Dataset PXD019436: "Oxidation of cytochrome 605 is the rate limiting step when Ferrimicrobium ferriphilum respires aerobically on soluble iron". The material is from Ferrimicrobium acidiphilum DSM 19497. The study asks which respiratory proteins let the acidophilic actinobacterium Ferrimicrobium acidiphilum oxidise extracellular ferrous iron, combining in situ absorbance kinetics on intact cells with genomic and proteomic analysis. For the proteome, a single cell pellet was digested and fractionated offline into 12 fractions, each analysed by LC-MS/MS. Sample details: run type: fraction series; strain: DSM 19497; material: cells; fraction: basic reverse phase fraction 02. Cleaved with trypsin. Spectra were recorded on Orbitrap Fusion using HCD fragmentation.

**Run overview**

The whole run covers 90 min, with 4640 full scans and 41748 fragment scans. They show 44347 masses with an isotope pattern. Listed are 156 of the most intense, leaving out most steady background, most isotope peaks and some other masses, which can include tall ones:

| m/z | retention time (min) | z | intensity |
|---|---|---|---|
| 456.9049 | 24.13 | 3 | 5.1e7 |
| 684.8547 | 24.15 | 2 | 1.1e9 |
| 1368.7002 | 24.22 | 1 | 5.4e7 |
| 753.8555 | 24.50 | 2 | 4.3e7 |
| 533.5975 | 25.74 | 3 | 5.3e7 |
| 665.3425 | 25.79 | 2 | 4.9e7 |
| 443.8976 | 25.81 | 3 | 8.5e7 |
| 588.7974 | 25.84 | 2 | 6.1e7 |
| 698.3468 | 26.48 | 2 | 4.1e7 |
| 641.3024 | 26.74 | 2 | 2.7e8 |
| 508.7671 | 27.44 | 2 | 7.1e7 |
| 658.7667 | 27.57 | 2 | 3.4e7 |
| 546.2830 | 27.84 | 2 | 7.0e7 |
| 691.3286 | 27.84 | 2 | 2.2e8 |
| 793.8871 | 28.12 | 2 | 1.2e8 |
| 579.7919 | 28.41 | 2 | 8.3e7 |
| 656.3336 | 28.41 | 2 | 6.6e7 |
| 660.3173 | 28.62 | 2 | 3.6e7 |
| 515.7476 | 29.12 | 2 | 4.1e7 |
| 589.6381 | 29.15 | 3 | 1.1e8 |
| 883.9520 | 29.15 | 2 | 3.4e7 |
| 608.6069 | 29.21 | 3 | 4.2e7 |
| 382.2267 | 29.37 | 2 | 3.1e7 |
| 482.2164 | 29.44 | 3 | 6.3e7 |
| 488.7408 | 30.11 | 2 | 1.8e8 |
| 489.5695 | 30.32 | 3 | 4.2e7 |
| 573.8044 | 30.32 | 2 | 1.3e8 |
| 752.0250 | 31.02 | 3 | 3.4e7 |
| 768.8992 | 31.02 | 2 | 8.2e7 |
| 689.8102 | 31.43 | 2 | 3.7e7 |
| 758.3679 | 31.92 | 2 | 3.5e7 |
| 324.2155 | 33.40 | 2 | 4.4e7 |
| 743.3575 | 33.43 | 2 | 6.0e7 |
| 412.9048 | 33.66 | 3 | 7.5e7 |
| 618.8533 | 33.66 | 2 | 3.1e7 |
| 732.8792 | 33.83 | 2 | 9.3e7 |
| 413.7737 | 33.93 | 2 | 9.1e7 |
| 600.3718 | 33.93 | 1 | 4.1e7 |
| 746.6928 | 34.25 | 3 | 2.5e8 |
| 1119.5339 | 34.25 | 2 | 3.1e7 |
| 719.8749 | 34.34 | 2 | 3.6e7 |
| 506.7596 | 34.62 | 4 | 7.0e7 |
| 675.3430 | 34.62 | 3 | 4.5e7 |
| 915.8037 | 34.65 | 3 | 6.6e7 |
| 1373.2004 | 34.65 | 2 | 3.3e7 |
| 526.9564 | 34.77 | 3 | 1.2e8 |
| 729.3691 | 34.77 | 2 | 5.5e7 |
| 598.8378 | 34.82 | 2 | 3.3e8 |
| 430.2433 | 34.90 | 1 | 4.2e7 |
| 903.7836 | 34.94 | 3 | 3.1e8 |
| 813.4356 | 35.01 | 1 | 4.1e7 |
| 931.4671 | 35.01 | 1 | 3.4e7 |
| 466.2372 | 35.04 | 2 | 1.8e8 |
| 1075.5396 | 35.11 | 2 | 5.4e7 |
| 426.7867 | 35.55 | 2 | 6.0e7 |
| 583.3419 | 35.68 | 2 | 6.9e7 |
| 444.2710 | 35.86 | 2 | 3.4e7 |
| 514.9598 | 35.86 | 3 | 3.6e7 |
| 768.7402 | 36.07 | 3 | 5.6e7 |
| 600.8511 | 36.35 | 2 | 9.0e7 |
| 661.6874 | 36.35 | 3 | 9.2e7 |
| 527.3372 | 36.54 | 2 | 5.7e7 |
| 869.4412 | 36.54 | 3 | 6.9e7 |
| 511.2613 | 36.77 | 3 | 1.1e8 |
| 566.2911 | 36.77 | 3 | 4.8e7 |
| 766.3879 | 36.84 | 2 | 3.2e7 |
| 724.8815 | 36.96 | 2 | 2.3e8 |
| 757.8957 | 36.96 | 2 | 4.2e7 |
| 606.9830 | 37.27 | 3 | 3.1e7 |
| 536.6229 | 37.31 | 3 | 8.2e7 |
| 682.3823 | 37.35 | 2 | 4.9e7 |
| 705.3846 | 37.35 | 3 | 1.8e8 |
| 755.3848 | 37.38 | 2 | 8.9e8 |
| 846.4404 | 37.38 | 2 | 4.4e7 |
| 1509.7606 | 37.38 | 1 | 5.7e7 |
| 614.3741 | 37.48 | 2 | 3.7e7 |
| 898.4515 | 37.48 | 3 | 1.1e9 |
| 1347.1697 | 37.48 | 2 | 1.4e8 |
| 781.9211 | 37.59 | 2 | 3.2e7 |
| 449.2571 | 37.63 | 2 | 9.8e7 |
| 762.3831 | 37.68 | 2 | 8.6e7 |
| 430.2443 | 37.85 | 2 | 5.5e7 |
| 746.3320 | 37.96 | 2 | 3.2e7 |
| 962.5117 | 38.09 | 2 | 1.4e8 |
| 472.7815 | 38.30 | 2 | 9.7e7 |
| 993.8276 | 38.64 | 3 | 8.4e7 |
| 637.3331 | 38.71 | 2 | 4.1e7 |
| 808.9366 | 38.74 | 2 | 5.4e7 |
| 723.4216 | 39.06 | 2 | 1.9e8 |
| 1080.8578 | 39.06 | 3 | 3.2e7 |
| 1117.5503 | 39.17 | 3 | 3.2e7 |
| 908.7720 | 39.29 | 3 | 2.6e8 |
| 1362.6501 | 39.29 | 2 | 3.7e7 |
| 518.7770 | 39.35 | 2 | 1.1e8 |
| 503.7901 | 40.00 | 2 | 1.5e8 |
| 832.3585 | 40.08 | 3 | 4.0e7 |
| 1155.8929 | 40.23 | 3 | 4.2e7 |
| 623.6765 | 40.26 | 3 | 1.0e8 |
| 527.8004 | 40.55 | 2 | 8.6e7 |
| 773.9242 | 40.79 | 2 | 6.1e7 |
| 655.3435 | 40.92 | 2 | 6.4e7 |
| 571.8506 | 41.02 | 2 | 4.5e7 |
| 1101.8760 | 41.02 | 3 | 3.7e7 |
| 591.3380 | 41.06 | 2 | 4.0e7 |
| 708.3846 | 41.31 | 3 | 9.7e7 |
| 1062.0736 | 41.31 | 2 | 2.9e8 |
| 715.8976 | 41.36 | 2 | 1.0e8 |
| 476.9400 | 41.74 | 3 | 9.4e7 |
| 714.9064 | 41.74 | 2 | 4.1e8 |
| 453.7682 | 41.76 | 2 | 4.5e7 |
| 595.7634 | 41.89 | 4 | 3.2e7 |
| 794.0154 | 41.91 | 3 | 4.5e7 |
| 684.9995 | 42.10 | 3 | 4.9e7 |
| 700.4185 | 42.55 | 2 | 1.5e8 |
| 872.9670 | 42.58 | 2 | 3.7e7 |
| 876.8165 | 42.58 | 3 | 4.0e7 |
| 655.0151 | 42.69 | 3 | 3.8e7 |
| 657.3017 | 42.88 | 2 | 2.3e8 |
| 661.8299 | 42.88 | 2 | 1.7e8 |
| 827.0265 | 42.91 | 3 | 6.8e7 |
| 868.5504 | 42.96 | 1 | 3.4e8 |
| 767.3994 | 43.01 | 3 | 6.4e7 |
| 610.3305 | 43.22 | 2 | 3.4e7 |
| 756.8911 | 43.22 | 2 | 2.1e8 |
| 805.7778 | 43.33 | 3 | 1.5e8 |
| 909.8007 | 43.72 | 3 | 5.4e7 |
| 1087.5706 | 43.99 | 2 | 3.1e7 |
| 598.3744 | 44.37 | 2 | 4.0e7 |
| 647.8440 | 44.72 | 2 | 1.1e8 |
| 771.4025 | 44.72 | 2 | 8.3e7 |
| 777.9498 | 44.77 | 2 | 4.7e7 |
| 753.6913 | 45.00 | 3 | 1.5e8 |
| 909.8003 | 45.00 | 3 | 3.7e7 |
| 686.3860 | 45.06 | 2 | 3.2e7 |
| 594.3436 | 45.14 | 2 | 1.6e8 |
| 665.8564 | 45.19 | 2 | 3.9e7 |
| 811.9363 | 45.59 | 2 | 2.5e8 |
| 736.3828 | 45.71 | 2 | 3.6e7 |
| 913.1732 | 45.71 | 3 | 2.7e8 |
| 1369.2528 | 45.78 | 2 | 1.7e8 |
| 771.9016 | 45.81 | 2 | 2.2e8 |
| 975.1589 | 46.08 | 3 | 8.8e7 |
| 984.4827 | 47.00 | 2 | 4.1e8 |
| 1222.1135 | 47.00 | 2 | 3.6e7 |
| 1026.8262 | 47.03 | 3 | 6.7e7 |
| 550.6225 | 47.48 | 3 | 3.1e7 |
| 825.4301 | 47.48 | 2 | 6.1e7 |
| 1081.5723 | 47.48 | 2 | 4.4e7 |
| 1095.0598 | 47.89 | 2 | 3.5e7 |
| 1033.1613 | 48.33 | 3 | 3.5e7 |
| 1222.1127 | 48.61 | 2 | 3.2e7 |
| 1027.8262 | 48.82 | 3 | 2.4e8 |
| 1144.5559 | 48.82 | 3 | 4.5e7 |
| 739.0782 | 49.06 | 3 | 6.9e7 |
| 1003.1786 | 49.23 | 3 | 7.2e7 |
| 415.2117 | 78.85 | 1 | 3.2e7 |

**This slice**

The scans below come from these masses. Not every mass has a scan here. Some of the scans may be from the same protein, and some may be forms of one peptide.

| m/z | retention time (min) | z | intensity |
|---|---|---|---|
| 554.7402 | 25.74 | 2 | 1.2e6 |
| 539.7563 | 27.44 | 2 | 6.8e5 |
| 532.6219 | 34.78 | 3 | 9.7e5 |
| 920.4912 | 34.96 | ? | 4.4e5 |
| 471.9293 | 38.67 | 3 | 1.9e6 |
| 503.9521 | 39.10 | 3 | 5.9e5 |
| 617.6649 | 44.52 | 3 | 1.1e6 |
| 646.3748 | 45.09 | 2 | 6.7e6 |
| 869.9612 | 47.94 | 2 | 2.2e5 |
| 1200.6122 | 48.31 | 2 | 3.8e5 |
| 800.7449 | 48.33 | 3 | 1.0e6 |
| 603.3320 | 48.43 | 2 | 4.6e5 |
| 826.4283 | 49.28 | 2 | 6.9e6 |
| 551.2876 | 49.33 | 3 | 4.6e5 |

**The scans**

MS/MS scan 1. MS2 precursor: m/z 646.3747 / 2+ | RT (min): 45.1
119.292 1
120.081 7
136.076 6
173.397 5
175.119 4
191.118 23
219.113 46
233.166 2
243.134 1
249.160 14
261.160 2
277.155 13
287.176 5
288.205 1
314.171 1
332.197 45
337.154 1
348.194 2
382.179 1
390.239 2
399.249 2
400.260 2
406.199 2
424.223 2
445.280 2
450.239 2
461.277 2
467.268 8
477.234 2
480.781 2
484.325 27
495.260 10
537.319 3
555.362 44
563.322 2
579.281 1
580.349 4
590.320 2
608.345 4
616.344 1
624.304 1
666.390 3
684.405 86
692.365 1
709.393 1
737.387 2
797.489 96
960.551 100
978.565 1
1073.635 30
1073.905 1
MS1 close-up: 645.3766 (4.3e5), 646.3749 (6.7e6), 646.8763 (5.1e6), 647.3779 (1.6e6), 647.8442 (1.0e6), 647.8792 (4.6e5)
Matches:
- AFLYLEAPVLR, probability 99%
Labelled peaks:
119.292 1 none
120.081 7 imm. F
136.076 6 imm. Y
173.397 5 none
175.119 4 y1+
191.118 23 a2+
219.113 46 b2+
233.166 2 int FL-CO
243.134 1 int LE
249.160 14 int LY-CO
261.160 2 int FL
277.155 13 int LY
287.176 5 none
288.205 1 y2+
314.171 1 int LEA
332.197 45 b3+
337.154 1 none
348.194 2 none
382.179 1 none
390.239 2 y7-H2O++
399.249 2 y7++
400.260 2 none
406.199 2 int YLE
424.223 2 int FLY
445.280 2 none
450.239 2 none
461.277 2 none
467.268 8 a4+
477.234 2 int YLEA
480.781 2 y8++
484.325 27 y4+
495.260 10 b4+
537.319 3 y9++
555.362 44 y5+
563.322 2 none
579.281 1 none
580.349 4 a5+
590.320 2 none
608.345 4 b5+
616.344 1 none
624.304 1 none
666.390 3 y6-H2O+
684.405 86 y6+
692.365 1 none
709.393 1 a6+
737.387 2 b6+
797.489 96 y7+
960.551 100 y8+
978.565 1 none
1073.635 30 y9+
1073.905 1 none

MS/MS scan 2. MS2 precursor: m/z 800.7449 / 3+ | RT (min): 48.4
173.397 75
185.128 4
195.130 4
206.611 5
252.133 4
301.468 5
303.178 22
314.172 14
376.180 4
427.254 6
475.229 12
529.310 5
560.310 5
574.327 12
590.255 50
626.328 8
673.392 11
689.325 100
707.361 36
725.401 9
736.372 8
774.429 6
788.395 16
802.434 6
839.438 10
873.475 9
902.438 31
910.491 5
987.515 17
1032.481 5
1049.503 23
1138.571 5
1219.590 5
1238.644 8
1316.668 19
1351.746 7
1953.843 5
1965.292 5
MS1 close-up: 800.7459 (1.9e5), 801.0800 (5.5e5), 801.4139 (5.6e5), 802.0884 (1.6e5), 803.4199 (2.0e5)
Matches:
- LAELFVEAGGPPGLFNVVN(+0.98)GDQR, probability 99%
Labelled peaks:
173.397 75 none
185.128 4 b2+
195.130 4 none
206.611 5 none
252.133 4 int GPP
301.468 5 none
303.178 22 y2+
314.172 14 b3+
376.180 4 none
427.254 6 b4+
475.229 12 y4+
529.310 5 none
560.310 5 none
574.327 12 b5+
590.255 50 y5+
626.328 8 int PPGLFN
673.392 11 b6+
689.325 100 y6+
707.361 36 y13++
725.401 9 none
736.372 8 none
774.429 6 none
788.395 16 y7+
802.434 6 b7+
839.438 10 none
873.475 9 b8+
902.438 31 y8+
910.491 5 none
987.515 17 b10+
1032.481 5 y9-NH3+
1049.503 23 y9+
1138.571 5 none
1219.590 5 y11+
1238.644 8 b13+
1316.668 19 y12+
1351.746 7 b14+
1953.843 5 none
1965.292 5 none

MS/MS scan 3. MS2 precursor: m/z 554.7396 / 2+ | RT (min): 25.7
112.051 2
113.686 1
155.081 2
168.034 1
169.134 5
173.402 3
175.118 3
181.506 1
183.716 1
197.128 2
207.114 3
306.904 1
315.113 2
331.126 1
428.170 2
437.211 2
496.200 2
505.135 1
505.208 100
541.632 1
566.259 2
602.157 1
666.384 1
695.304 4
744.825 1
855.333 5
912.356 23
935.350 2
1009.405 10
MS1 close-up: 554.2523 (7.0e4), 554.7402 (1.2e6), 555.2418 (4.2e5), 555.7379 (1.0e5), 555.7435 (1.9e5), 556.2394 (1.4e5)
Matches:
- VPGC(+57.02)EEFDR, probability 99%
Labelled peaks:
112.051 2 none
113.686 1 none
155.081 2 int PG
168.034 1 none
169.134 5 a2+
173.402 3 none
175.118 3 y1+
181.506 1 none
183.716 1 none
197.128 2 b2+
207.114 3 none
306.904 1 none
315.113 2 int PGC(+57.02)
331.126 1 none
428.170 2 y6++
437.211 2 y3+
496.200 2 y8-H2O++
505.135 1 none
505.208 100 y8++
541.632 1 none
566.259 2 y4+
602.157 1 none
666.384 1 none
695.304 4 y5+
744.825 1 none
855.333 5 y6+
912.356 23 y7+
935.350 2 none
1009.405 10 y8+

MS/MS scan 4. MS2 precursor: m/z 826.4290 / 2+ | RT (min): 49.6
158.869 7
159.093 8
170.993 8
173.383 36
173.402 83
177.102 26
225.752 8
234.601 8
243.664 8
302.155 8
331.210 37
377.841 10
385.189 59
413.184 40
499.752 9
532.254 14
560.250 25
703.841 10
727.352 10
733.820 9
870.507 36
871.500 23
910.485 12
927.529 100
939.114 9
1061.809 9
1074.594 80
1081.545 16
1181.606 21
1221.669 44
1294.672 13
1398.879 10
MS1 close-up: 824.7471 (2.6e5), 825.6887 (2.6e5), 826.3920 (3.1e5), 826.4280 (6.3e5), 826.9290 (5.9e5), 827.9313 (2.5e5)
Matches:
- EPGFFFGPTLIDGVR, probability 90%
Labelled peaks:
158.869 7 none
159.093 8 none
170.993 8 none
173.383 36 none
173.402 83 none
177.102 26 none
225.752 8 none
234.601 8 none
243.664 8 none
302.155 8 none
331.210 37 y3+
377.841 10 none
385.189 59 none
413.184 40 b4-H2O+
499.752 9 none
532.254 14 none
560.250 25 b5-H2O+
703.841 10 none
727.352 10 none
733.820 9 none
870.507 36 y8+
871.500 23 none
910.485 12 none
927.529 100 y9+
939.114 9 none
1061.809 9 none
1074.594 80 y10+
1081.545 16 none
1181.606 21 none
1221.669 44 y11+
1294.672 13 none
1398.879 10 none

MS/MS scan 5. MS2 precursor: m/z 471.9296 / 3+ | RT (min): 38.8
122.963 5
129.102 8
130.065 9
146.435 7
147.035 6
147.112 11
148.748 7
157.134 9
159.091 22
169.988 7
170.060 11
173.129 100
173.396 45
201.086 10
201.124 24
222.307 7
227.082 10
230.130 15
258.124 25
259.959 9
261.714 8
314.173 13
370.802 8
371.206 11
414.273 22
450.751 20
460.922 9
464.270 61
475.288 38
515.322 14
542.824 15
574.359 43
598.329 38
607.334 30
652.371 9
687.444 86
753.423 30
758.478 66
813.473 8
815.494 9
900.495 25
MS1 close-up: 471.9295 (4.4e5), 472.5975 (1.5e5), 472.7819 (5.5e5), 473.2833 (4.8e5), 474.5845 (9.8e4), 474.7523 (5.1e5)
Matches:
- SLEALFTHTPGIK, probability 99%
Labelled peaks:
122.963 5 none
129.102 8 y1-H2O+
130.065 9 none
146.435 7 none
147.035 6 none
147.112 11 y1+
148.748 7 none
157.134 9 none
159.091 22 none
169.988 7 none
170.060 11 none
173.129 100 a2+
173.396 45 none
201.086 10 none
201.124 24 b2+
222.307 7 none
227.082 10 none
230.130 15 none
258.124 25 none
259.959 9 none
261.714 8 none
314.173 13 int LEA
370.802 8 none
371.206 11 none
414.273 22 y4+
450.751 20 y8++
460.922 9 none
464.270 61 none
475.288 38 none
515.322 14 y5+
542.824 15 none
574.359 43 none
598.329 38 y11-H2O++
607.334 30 y11++
652.371 9 y6+
687.444 86 none
753.423 30 y7+
758.478 66 none
813.473 8 none
815.494 9 none
900.495 25 y8+

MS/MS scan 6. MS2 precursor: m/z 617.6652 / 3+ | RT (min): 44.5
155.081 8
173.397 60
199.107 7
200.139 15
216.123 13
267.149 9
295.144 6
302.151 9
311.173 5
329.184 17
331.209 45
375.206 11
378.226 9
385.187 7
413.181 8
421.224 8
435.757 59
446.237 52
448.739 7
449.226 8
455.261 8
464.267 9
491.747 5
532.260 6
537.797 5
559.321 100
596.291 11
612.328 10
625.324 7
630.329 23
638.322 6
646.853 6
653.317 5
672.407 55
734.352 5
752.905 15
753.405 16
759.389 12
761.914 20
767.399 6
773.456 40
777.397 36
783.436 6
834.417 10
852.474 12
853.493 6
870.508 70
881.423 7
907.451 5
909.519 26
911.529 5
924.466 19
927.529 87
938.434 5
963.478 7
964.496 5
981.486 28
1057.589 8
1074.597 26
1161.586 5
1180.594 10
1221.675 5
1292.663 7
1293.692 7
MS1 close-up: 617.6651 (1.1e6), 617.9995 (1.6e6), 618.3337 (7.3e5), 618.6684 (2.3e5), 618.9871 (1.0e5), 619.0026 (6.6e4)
Against scan 4, the neutral mass is about 199.13 Da heavier. Recurring here: that scan's y3+, y8+, y9+, y10+ and y11+.
Matches:
- AKEPGFFFGPTLIDGVR, probability 99%
Labelled peaks:
155.081 8 int PG
173.397 60 none
199.107 7 int PT
200.139 15 b2+
216.123 13 none
267.149 9 int FF-CO
295.144 6 int FF
302.151 9 int PGF
311.173 5 b3-H2O+
329.184 17 b3+
331.209 45 y3+
375.206 11 none
378.226 9 y7-H2O++
385.187 7 none
413.181 8 none
421.224 8 none
435.757 59 y8++
446.237 52 y4+
448.739 7 none
449.226 8 none
455.261 8 y9-H2O++
464.267 9 y9++
491.747 5 none
532.260 6 none
537.797 5 y10++
559.321 100 y5+
596.291 11 int PGFFF
612.328 10 none
625.324 7 none
630.329 23 b6+
638.322 6 b12-NH3++
646.853 6 none
653.317 5 none
672.407 55 y6+
734.352 5 none
752.905 15 y14-H2O++
753.405 16 y14-H2O++ M+1
759.389 12 b7-H2O+
761.914 20 y14++
767.399 6 none
773.456 40 y7+
777.397 36 b7+
783.436 6 none
834.417 10 none
852.474 12 none
853.493 6 none
870.508 70 y8+
881.423 7 none
907.451 5 none
909.519 26 y9-H2O+
911.529 5 none
924.466 19 b8+
927.529 87 y9+
938.434 5 none
963.478 7 b9-H2O+
964.496 5 none
981.486 28 b9+
1057.589 8 none
1074.597 26 y10+
1161.586 5 b11-H2O+
1180.594 10 none
1221.675 5 y11+
1292.663 7 b12+
1293.692 7 none

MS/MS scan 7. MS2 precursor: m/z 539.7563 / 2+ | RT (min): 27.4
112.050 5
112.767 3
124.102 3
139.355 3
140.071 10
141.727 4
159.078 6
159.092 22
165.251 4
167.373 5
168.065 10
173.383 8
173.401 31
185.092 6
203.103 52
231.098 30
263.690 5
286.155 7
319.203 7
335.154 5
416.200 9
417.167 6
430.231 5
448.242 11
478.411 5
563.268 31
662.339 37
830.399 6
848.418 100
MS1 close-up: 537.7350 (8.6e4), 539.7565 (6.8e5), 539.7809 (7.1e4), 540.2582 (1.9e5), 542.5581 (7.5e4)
Matches:
- TEWVDEATK, probability 99%
Labelled peaks:
112.050 5 none
112.767 3 none
124.102 3 none
139.355 3 none
140.071 10 none
141.727 4 none
159.078 6 none
159.092 22 imm. W
165.251 4 none
167.373 5 none
168.065 10 none
173.383 8 none
173.401 31 none
185.092 6 none
203.103 52 a2+
231.098 30 b2+
263.690 5 none
286.155 7 int WV
319.203 7 y3+
335.154 5 none
416.200 9 y7-NH3++
417.167 6 int DEAT
430.231 5 y4-H2O+
448.242 11 y4+
478.411 5 none
563.268 31 y5+
662.339 37 y6+
830.399 6 y7-H2O+
848.418 100 y7+

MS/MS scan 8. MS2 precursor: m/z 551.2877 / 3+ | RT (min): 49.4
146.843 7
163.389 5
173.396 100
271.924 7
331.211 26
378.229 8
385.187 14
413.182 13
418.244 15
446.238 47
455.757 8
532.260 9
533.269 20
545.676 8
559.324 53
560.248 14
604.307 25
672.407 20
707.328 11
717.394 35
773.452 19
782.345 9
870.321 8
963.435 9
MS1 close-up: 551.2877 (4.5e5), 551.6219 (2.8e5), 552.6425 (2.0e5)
Against scan 6, the neutral mass is about 199.13 Da lighter. The peaks in common include that scan's y3+, y4+, y5+, y6+ and y7+. Moved by the same mass: scan 6's b9+ to 782.345 (b7+ here).
Matches:
- EPGFFFGPTLIDGVR, probability 90%
Labelled peaks:
146.843 7 none
163.389 5 none
173.396 100 none
271.924 7 none
331.211 26 y3+
378.229 8 y7-H2O++
385.187 14 none
413.182 13 b4-H2O+
418.244 15 none
446.238 47 y4+
455.757 8 y9-NH3++
532.260 9 none
533.269 20 none
545.676 8 none
559.324 53 y5+
560.248 14 b5-H2O+
604.307 25 none
672.407 20 y6+
707.328 11 b6-H2O+
717.394 35 none
773.452 19 y7+
782.345 9 b7+
870.321 8 none
963.435 9 none

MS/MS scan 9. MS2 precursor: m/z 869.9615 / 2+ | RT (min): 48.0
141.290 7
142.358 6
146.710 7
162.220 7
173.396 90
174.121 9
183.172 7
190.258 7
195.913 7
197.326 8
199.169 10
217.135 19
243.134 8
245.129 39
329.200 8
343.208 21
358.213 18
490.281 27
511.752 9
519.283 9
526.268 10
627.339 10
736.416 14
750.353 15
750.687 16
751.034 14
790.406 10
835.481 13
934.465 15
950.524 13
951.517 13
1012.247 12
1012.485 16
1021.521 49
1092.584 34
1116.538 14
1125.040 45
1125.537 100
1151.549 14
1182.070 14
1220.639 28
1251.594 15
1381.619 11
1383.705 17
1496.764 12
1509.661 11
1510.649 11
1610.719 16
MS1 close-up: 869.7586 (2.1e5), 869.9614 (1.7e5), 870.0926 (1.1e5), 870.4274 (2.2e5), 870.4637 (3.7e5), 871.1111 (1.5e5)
Matches:
- IELYQAADVFVFPAR, probability 99%
Labelled peaks:
141.290 7 none
142.358 6 none
146.710 7 none
162.220 7 none
173.396 90 none
174.121 9 none
183.172 7 none
190.258 7 none
195.913 7 none
197.326 8 none
199.169 10 none
217.135 19 none
243.134 8 b2+
245.129 39 none
329.200 8 none
343.208 21 y3+
358.213 18 none
490.281 27 y4+
511.752 9 none
519.283 9 b4+
526.268 10 none
627.339 10 none
736.416 14 y6+
750.353 15 none
750.687 16 none
751.034 14 none
790.406 10 none
835.481 13 y7+
934.465 15 none
950.524 13 y8+
951.517 13 none
1012.247 12 none
1012.485 16 none
1021.521 49 none
1092.584 34 y10+
1116.538 14 none
1125.040 45 none
1125.537 100 none
1151.549 14 none
1182.070 14 none
1220.639 28 y11+
1251.594 15 none
1381.619 11 none
1383.705 17 y12+
1496.764 12 y13+
1509.661 11 none
1510.649 11 none
1610.719 16 none

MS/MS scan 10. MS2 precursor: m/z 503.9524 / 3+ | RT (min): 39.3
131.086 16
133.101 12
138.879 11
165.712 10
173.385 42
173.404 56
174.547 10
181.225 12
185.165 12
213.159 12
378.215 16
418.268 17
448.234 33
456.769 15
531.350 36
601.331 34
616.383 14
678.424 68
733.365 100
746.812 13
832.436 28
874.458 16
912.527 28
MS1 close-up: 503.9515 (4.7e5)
Matches:
- RYAGIGDVFIATVK, probability 90%
Labelled peaks:
131.086 16 none
133.101 12 none
138.879 11 none
165.712 10 none
173.385 42 none
173.404 56 none
174.547 10 none
181.225 12 none
185.165 12 none
213.159 12 none
378.215 16 none
418.268 17 y4+
448.234 33 b4+
456.769 15 none
531.350 36 y5+
601.331 34 none
616.383 14 none
678.424 68 y6+
733.365 100 b7+
746.812 13 none
832.436 28 b8+
874.458 16 none
912.527 28 none

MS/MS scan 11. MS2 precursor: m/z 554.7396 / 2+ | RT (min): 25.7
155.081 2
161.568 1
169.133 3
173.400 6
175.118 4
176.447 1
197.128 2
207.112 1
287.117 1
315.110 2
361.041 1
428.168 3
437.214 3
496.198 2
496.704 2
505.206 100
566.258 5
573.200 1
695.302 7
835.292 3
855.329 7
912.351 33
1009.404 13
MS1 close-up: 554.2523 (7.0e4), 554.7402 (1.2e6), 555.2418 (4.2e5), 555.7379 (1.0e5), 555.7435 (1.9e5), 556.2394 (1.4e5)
The same precursor as scan 3 and at about the same time. Shared peaks include that scan's y3+, y4+, y5+, y6+, y6++, y7+, y8+ and y8++.
Matches:
- VPGC(+57.02)EEFDR, probability 99%
Labelled peaks:
155.081 2 int PG
161.568 1 none
169.133 3 a2+
173.400 6 none
175.118 4 y1+
176.447 1 none
197.128 2 b2+
207.112 1 none
287.117 1 none
315.110 2 int PGC(+57.02)
361.041 1 none
428.168 3 y6++
437.214 3 y3+
496.198 2 y8-H2O++
496.704 2 y8-H2O++ M+1
505.206 100 y8++
566.258 5 y4+
573.200 1 int PGC(+57.02)EE
695.302 7 y5+
835.292 3 none
855.329 7 y6+
912.351 33 y7+
1009.404 13 y8+

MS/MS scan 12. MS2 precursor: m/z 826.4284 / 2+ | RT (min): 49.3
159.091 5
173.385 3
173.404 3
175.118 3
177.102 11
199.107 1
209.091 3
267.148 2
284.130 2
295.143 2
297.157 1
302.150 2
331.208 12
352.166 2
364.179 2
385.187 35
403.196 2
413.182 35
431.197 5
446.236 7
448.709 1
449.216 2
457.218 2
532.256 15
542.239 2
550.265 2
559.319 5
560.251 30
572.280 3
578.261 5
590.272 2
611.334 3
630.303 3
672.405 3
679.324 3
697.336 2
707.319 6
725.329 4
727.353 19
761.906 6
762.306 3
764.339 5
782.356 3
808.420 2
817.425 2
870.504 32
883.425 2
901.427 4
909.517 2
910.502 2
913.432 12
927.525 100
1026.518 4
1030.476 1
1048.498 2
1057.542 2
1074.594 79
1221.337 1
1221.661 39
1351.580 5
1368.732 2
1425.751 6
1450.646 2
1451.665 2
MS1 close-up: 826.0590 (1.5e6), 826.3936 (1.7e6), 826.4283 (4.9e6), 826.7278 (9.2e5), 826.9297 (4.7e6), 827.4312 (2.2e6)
The same neutral mass as scan 8, at another charge and at about the same time. The peaks in common include that scan's b7+, y3+, y4+, y5+ and y6+.
Matches:
- EPGFFFGPTLIDGVR, probability 99%
Labelled peaks:
159.091 5 none
173.385 3 none
173.404 3 none
175.118 3 y1+
177.102 11 none
199.107 1 a2+
209.091 3 b2-H2O+
267.148 2 int FF-CO
284.130 2 none
295.143 2 int FF
297.157 1 none
302.150 2 int PGF
331.208 12 y3+
352.166 2 int GFF
364.179 2 none
385.187 35 none
403.196 2 a4+
413.182 35 b4-H2O+
431.197 5 b4+
446.236 7 y4+
448.709 1 none
449.216 2 int PGFF
457.218 2 none
532.256 15 none
542.239 2 none
550.265 2 a5+
559.319 5 y5+
560.251 30 b5-H2O+
572.280 3 none
578.261 5 b5+
590.272 2 none
611.334 3 y11++
630.303 3 none
672.405 3 y6+
679.324 3 none
697.336 2 a6+
707.319 6 b6-H2O+
725.329 4 b6+
727.353 19 none
761.906 6 y14++
762.306 3 none
764.339 5 b7-H2O+
782.356 3 b7+
808.420 2 none
817.425 2 precursor-H2O++
870.504 32 y8+
883.425 2 none
901.427 4 none
909.517 2 y9-H2O+
910.502 2 y9-NH3+
913.432 12 none
927.525 100 y9+
1026.518 4 none
1030.476 1 none
1048.498 2 none
1057.542 2 none
1074.594 79 y10+
1221.337 1 none
1221.661 39 y11+
1351.580 5 none
1368.732 2 y12+
1425.751 6 y13+
1450.646 2 none
1451.665 2 none

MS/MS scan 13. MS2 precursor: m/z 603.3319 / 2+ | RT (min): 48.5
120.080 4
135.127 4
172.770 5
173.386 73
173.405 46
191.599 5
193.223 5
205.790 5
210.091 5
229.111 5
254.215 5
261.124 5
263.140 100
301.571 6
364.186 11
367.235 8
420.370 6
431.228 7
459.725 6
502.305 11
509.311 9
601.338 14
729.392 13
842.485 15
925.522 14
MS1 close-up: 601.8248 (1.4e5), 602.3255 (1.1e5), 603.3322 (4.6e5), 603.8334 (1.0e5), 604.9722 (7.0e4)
Matches:
- YPLGVAAGITPF, probability 99%
Labelled peaks:
120.080 4 imm. F
135.127 4 none
172.770 5 none
173.386 73 none
173.405 46 none
191.599 5 none
193.223 5 none
205.790 5 none
210.091 5 none
229.111 5 none
254.215 5 none
261.124 5 b2+
263.140 100 y2+
301.571 6 none
364.186 11 y3+
367.235 8 int PLGV
420.370 6 none
431.228 7 b4+
459.725 6 none
502.305 11 none
509.311 9 int PLGVAA
601.338 14 b6+
729.392 13 b8+
842.485 15 b9+
925.522 14 b10-H2O+

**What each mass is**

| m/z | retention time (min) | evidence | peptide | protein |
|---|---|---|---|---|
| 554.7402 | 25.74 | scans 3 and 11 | VPGC(+57.02)EEFDR | pimB1 |
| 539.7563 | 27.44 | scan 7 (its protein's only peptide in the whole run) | TEWVDEATK | Holin-X, holin superfamily III (A0A0D8FTK7) (rests on one peptide) |
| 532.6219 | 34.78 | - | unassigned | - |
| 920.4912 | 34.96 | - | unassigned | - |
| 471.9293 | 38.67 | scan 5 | SLEALFTHTPGIK | pdhB |
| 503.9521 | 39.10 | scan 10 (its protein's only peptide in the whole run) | RYAGIGDVFIATVK | rplN (rests on one peptide) |
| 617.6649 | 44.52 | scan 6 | AKEPGFFFGPTLIDGVR | bauC |
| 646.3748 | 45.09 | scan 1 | AFLYLEAPVLR | pdhB |
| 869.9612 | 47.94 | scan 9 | IELYQAADVFVFPAR | pimB1 |
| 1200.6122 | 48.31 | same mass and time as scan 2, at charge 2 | LAELFVEAGGPPGLFNVVN(+0.98)GDQR | bauC |
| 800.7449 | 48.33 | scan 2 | LAELFVEAGGPPGLFNVVN(+0.98)GDQR | bauC |
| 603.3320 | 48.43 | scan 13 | YPLGVAAGITPF | bauC |
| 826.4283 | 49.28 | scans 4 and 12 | EPGFFFGPTLIDGVR | bauC |
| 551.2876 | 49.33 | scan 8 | EPGFFFGPTLIDGVR | bauC |

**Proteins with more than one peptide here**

- Scans 1 and 5: 2 peptides of Pyruvate dehydrogenase E1 component subunit beta (pdhB, A0A0D8FUC0). These scans cover residues 132-144 and 282-292 of its 326 residues.
- Scans 2, 4, 6, 8, 12 and 13: 4 peptides of methylmalonate-semialdehyde dehydrogenase (CoA acylating) (bauC, A0A0D8FXH6). These scans cover residues 139-150, 186-208 and 357-373 of its 497 residues.
- Scans 3, 9 and 11: 2 peptides of GDP-mannose-dependent alpha-(1-6)-phosphatidylinositol monomannoside mannosyltransferase (pimB1, A0A0D8FXN8). These scans cover residues 41-49 and 256-270 of its 371 residues.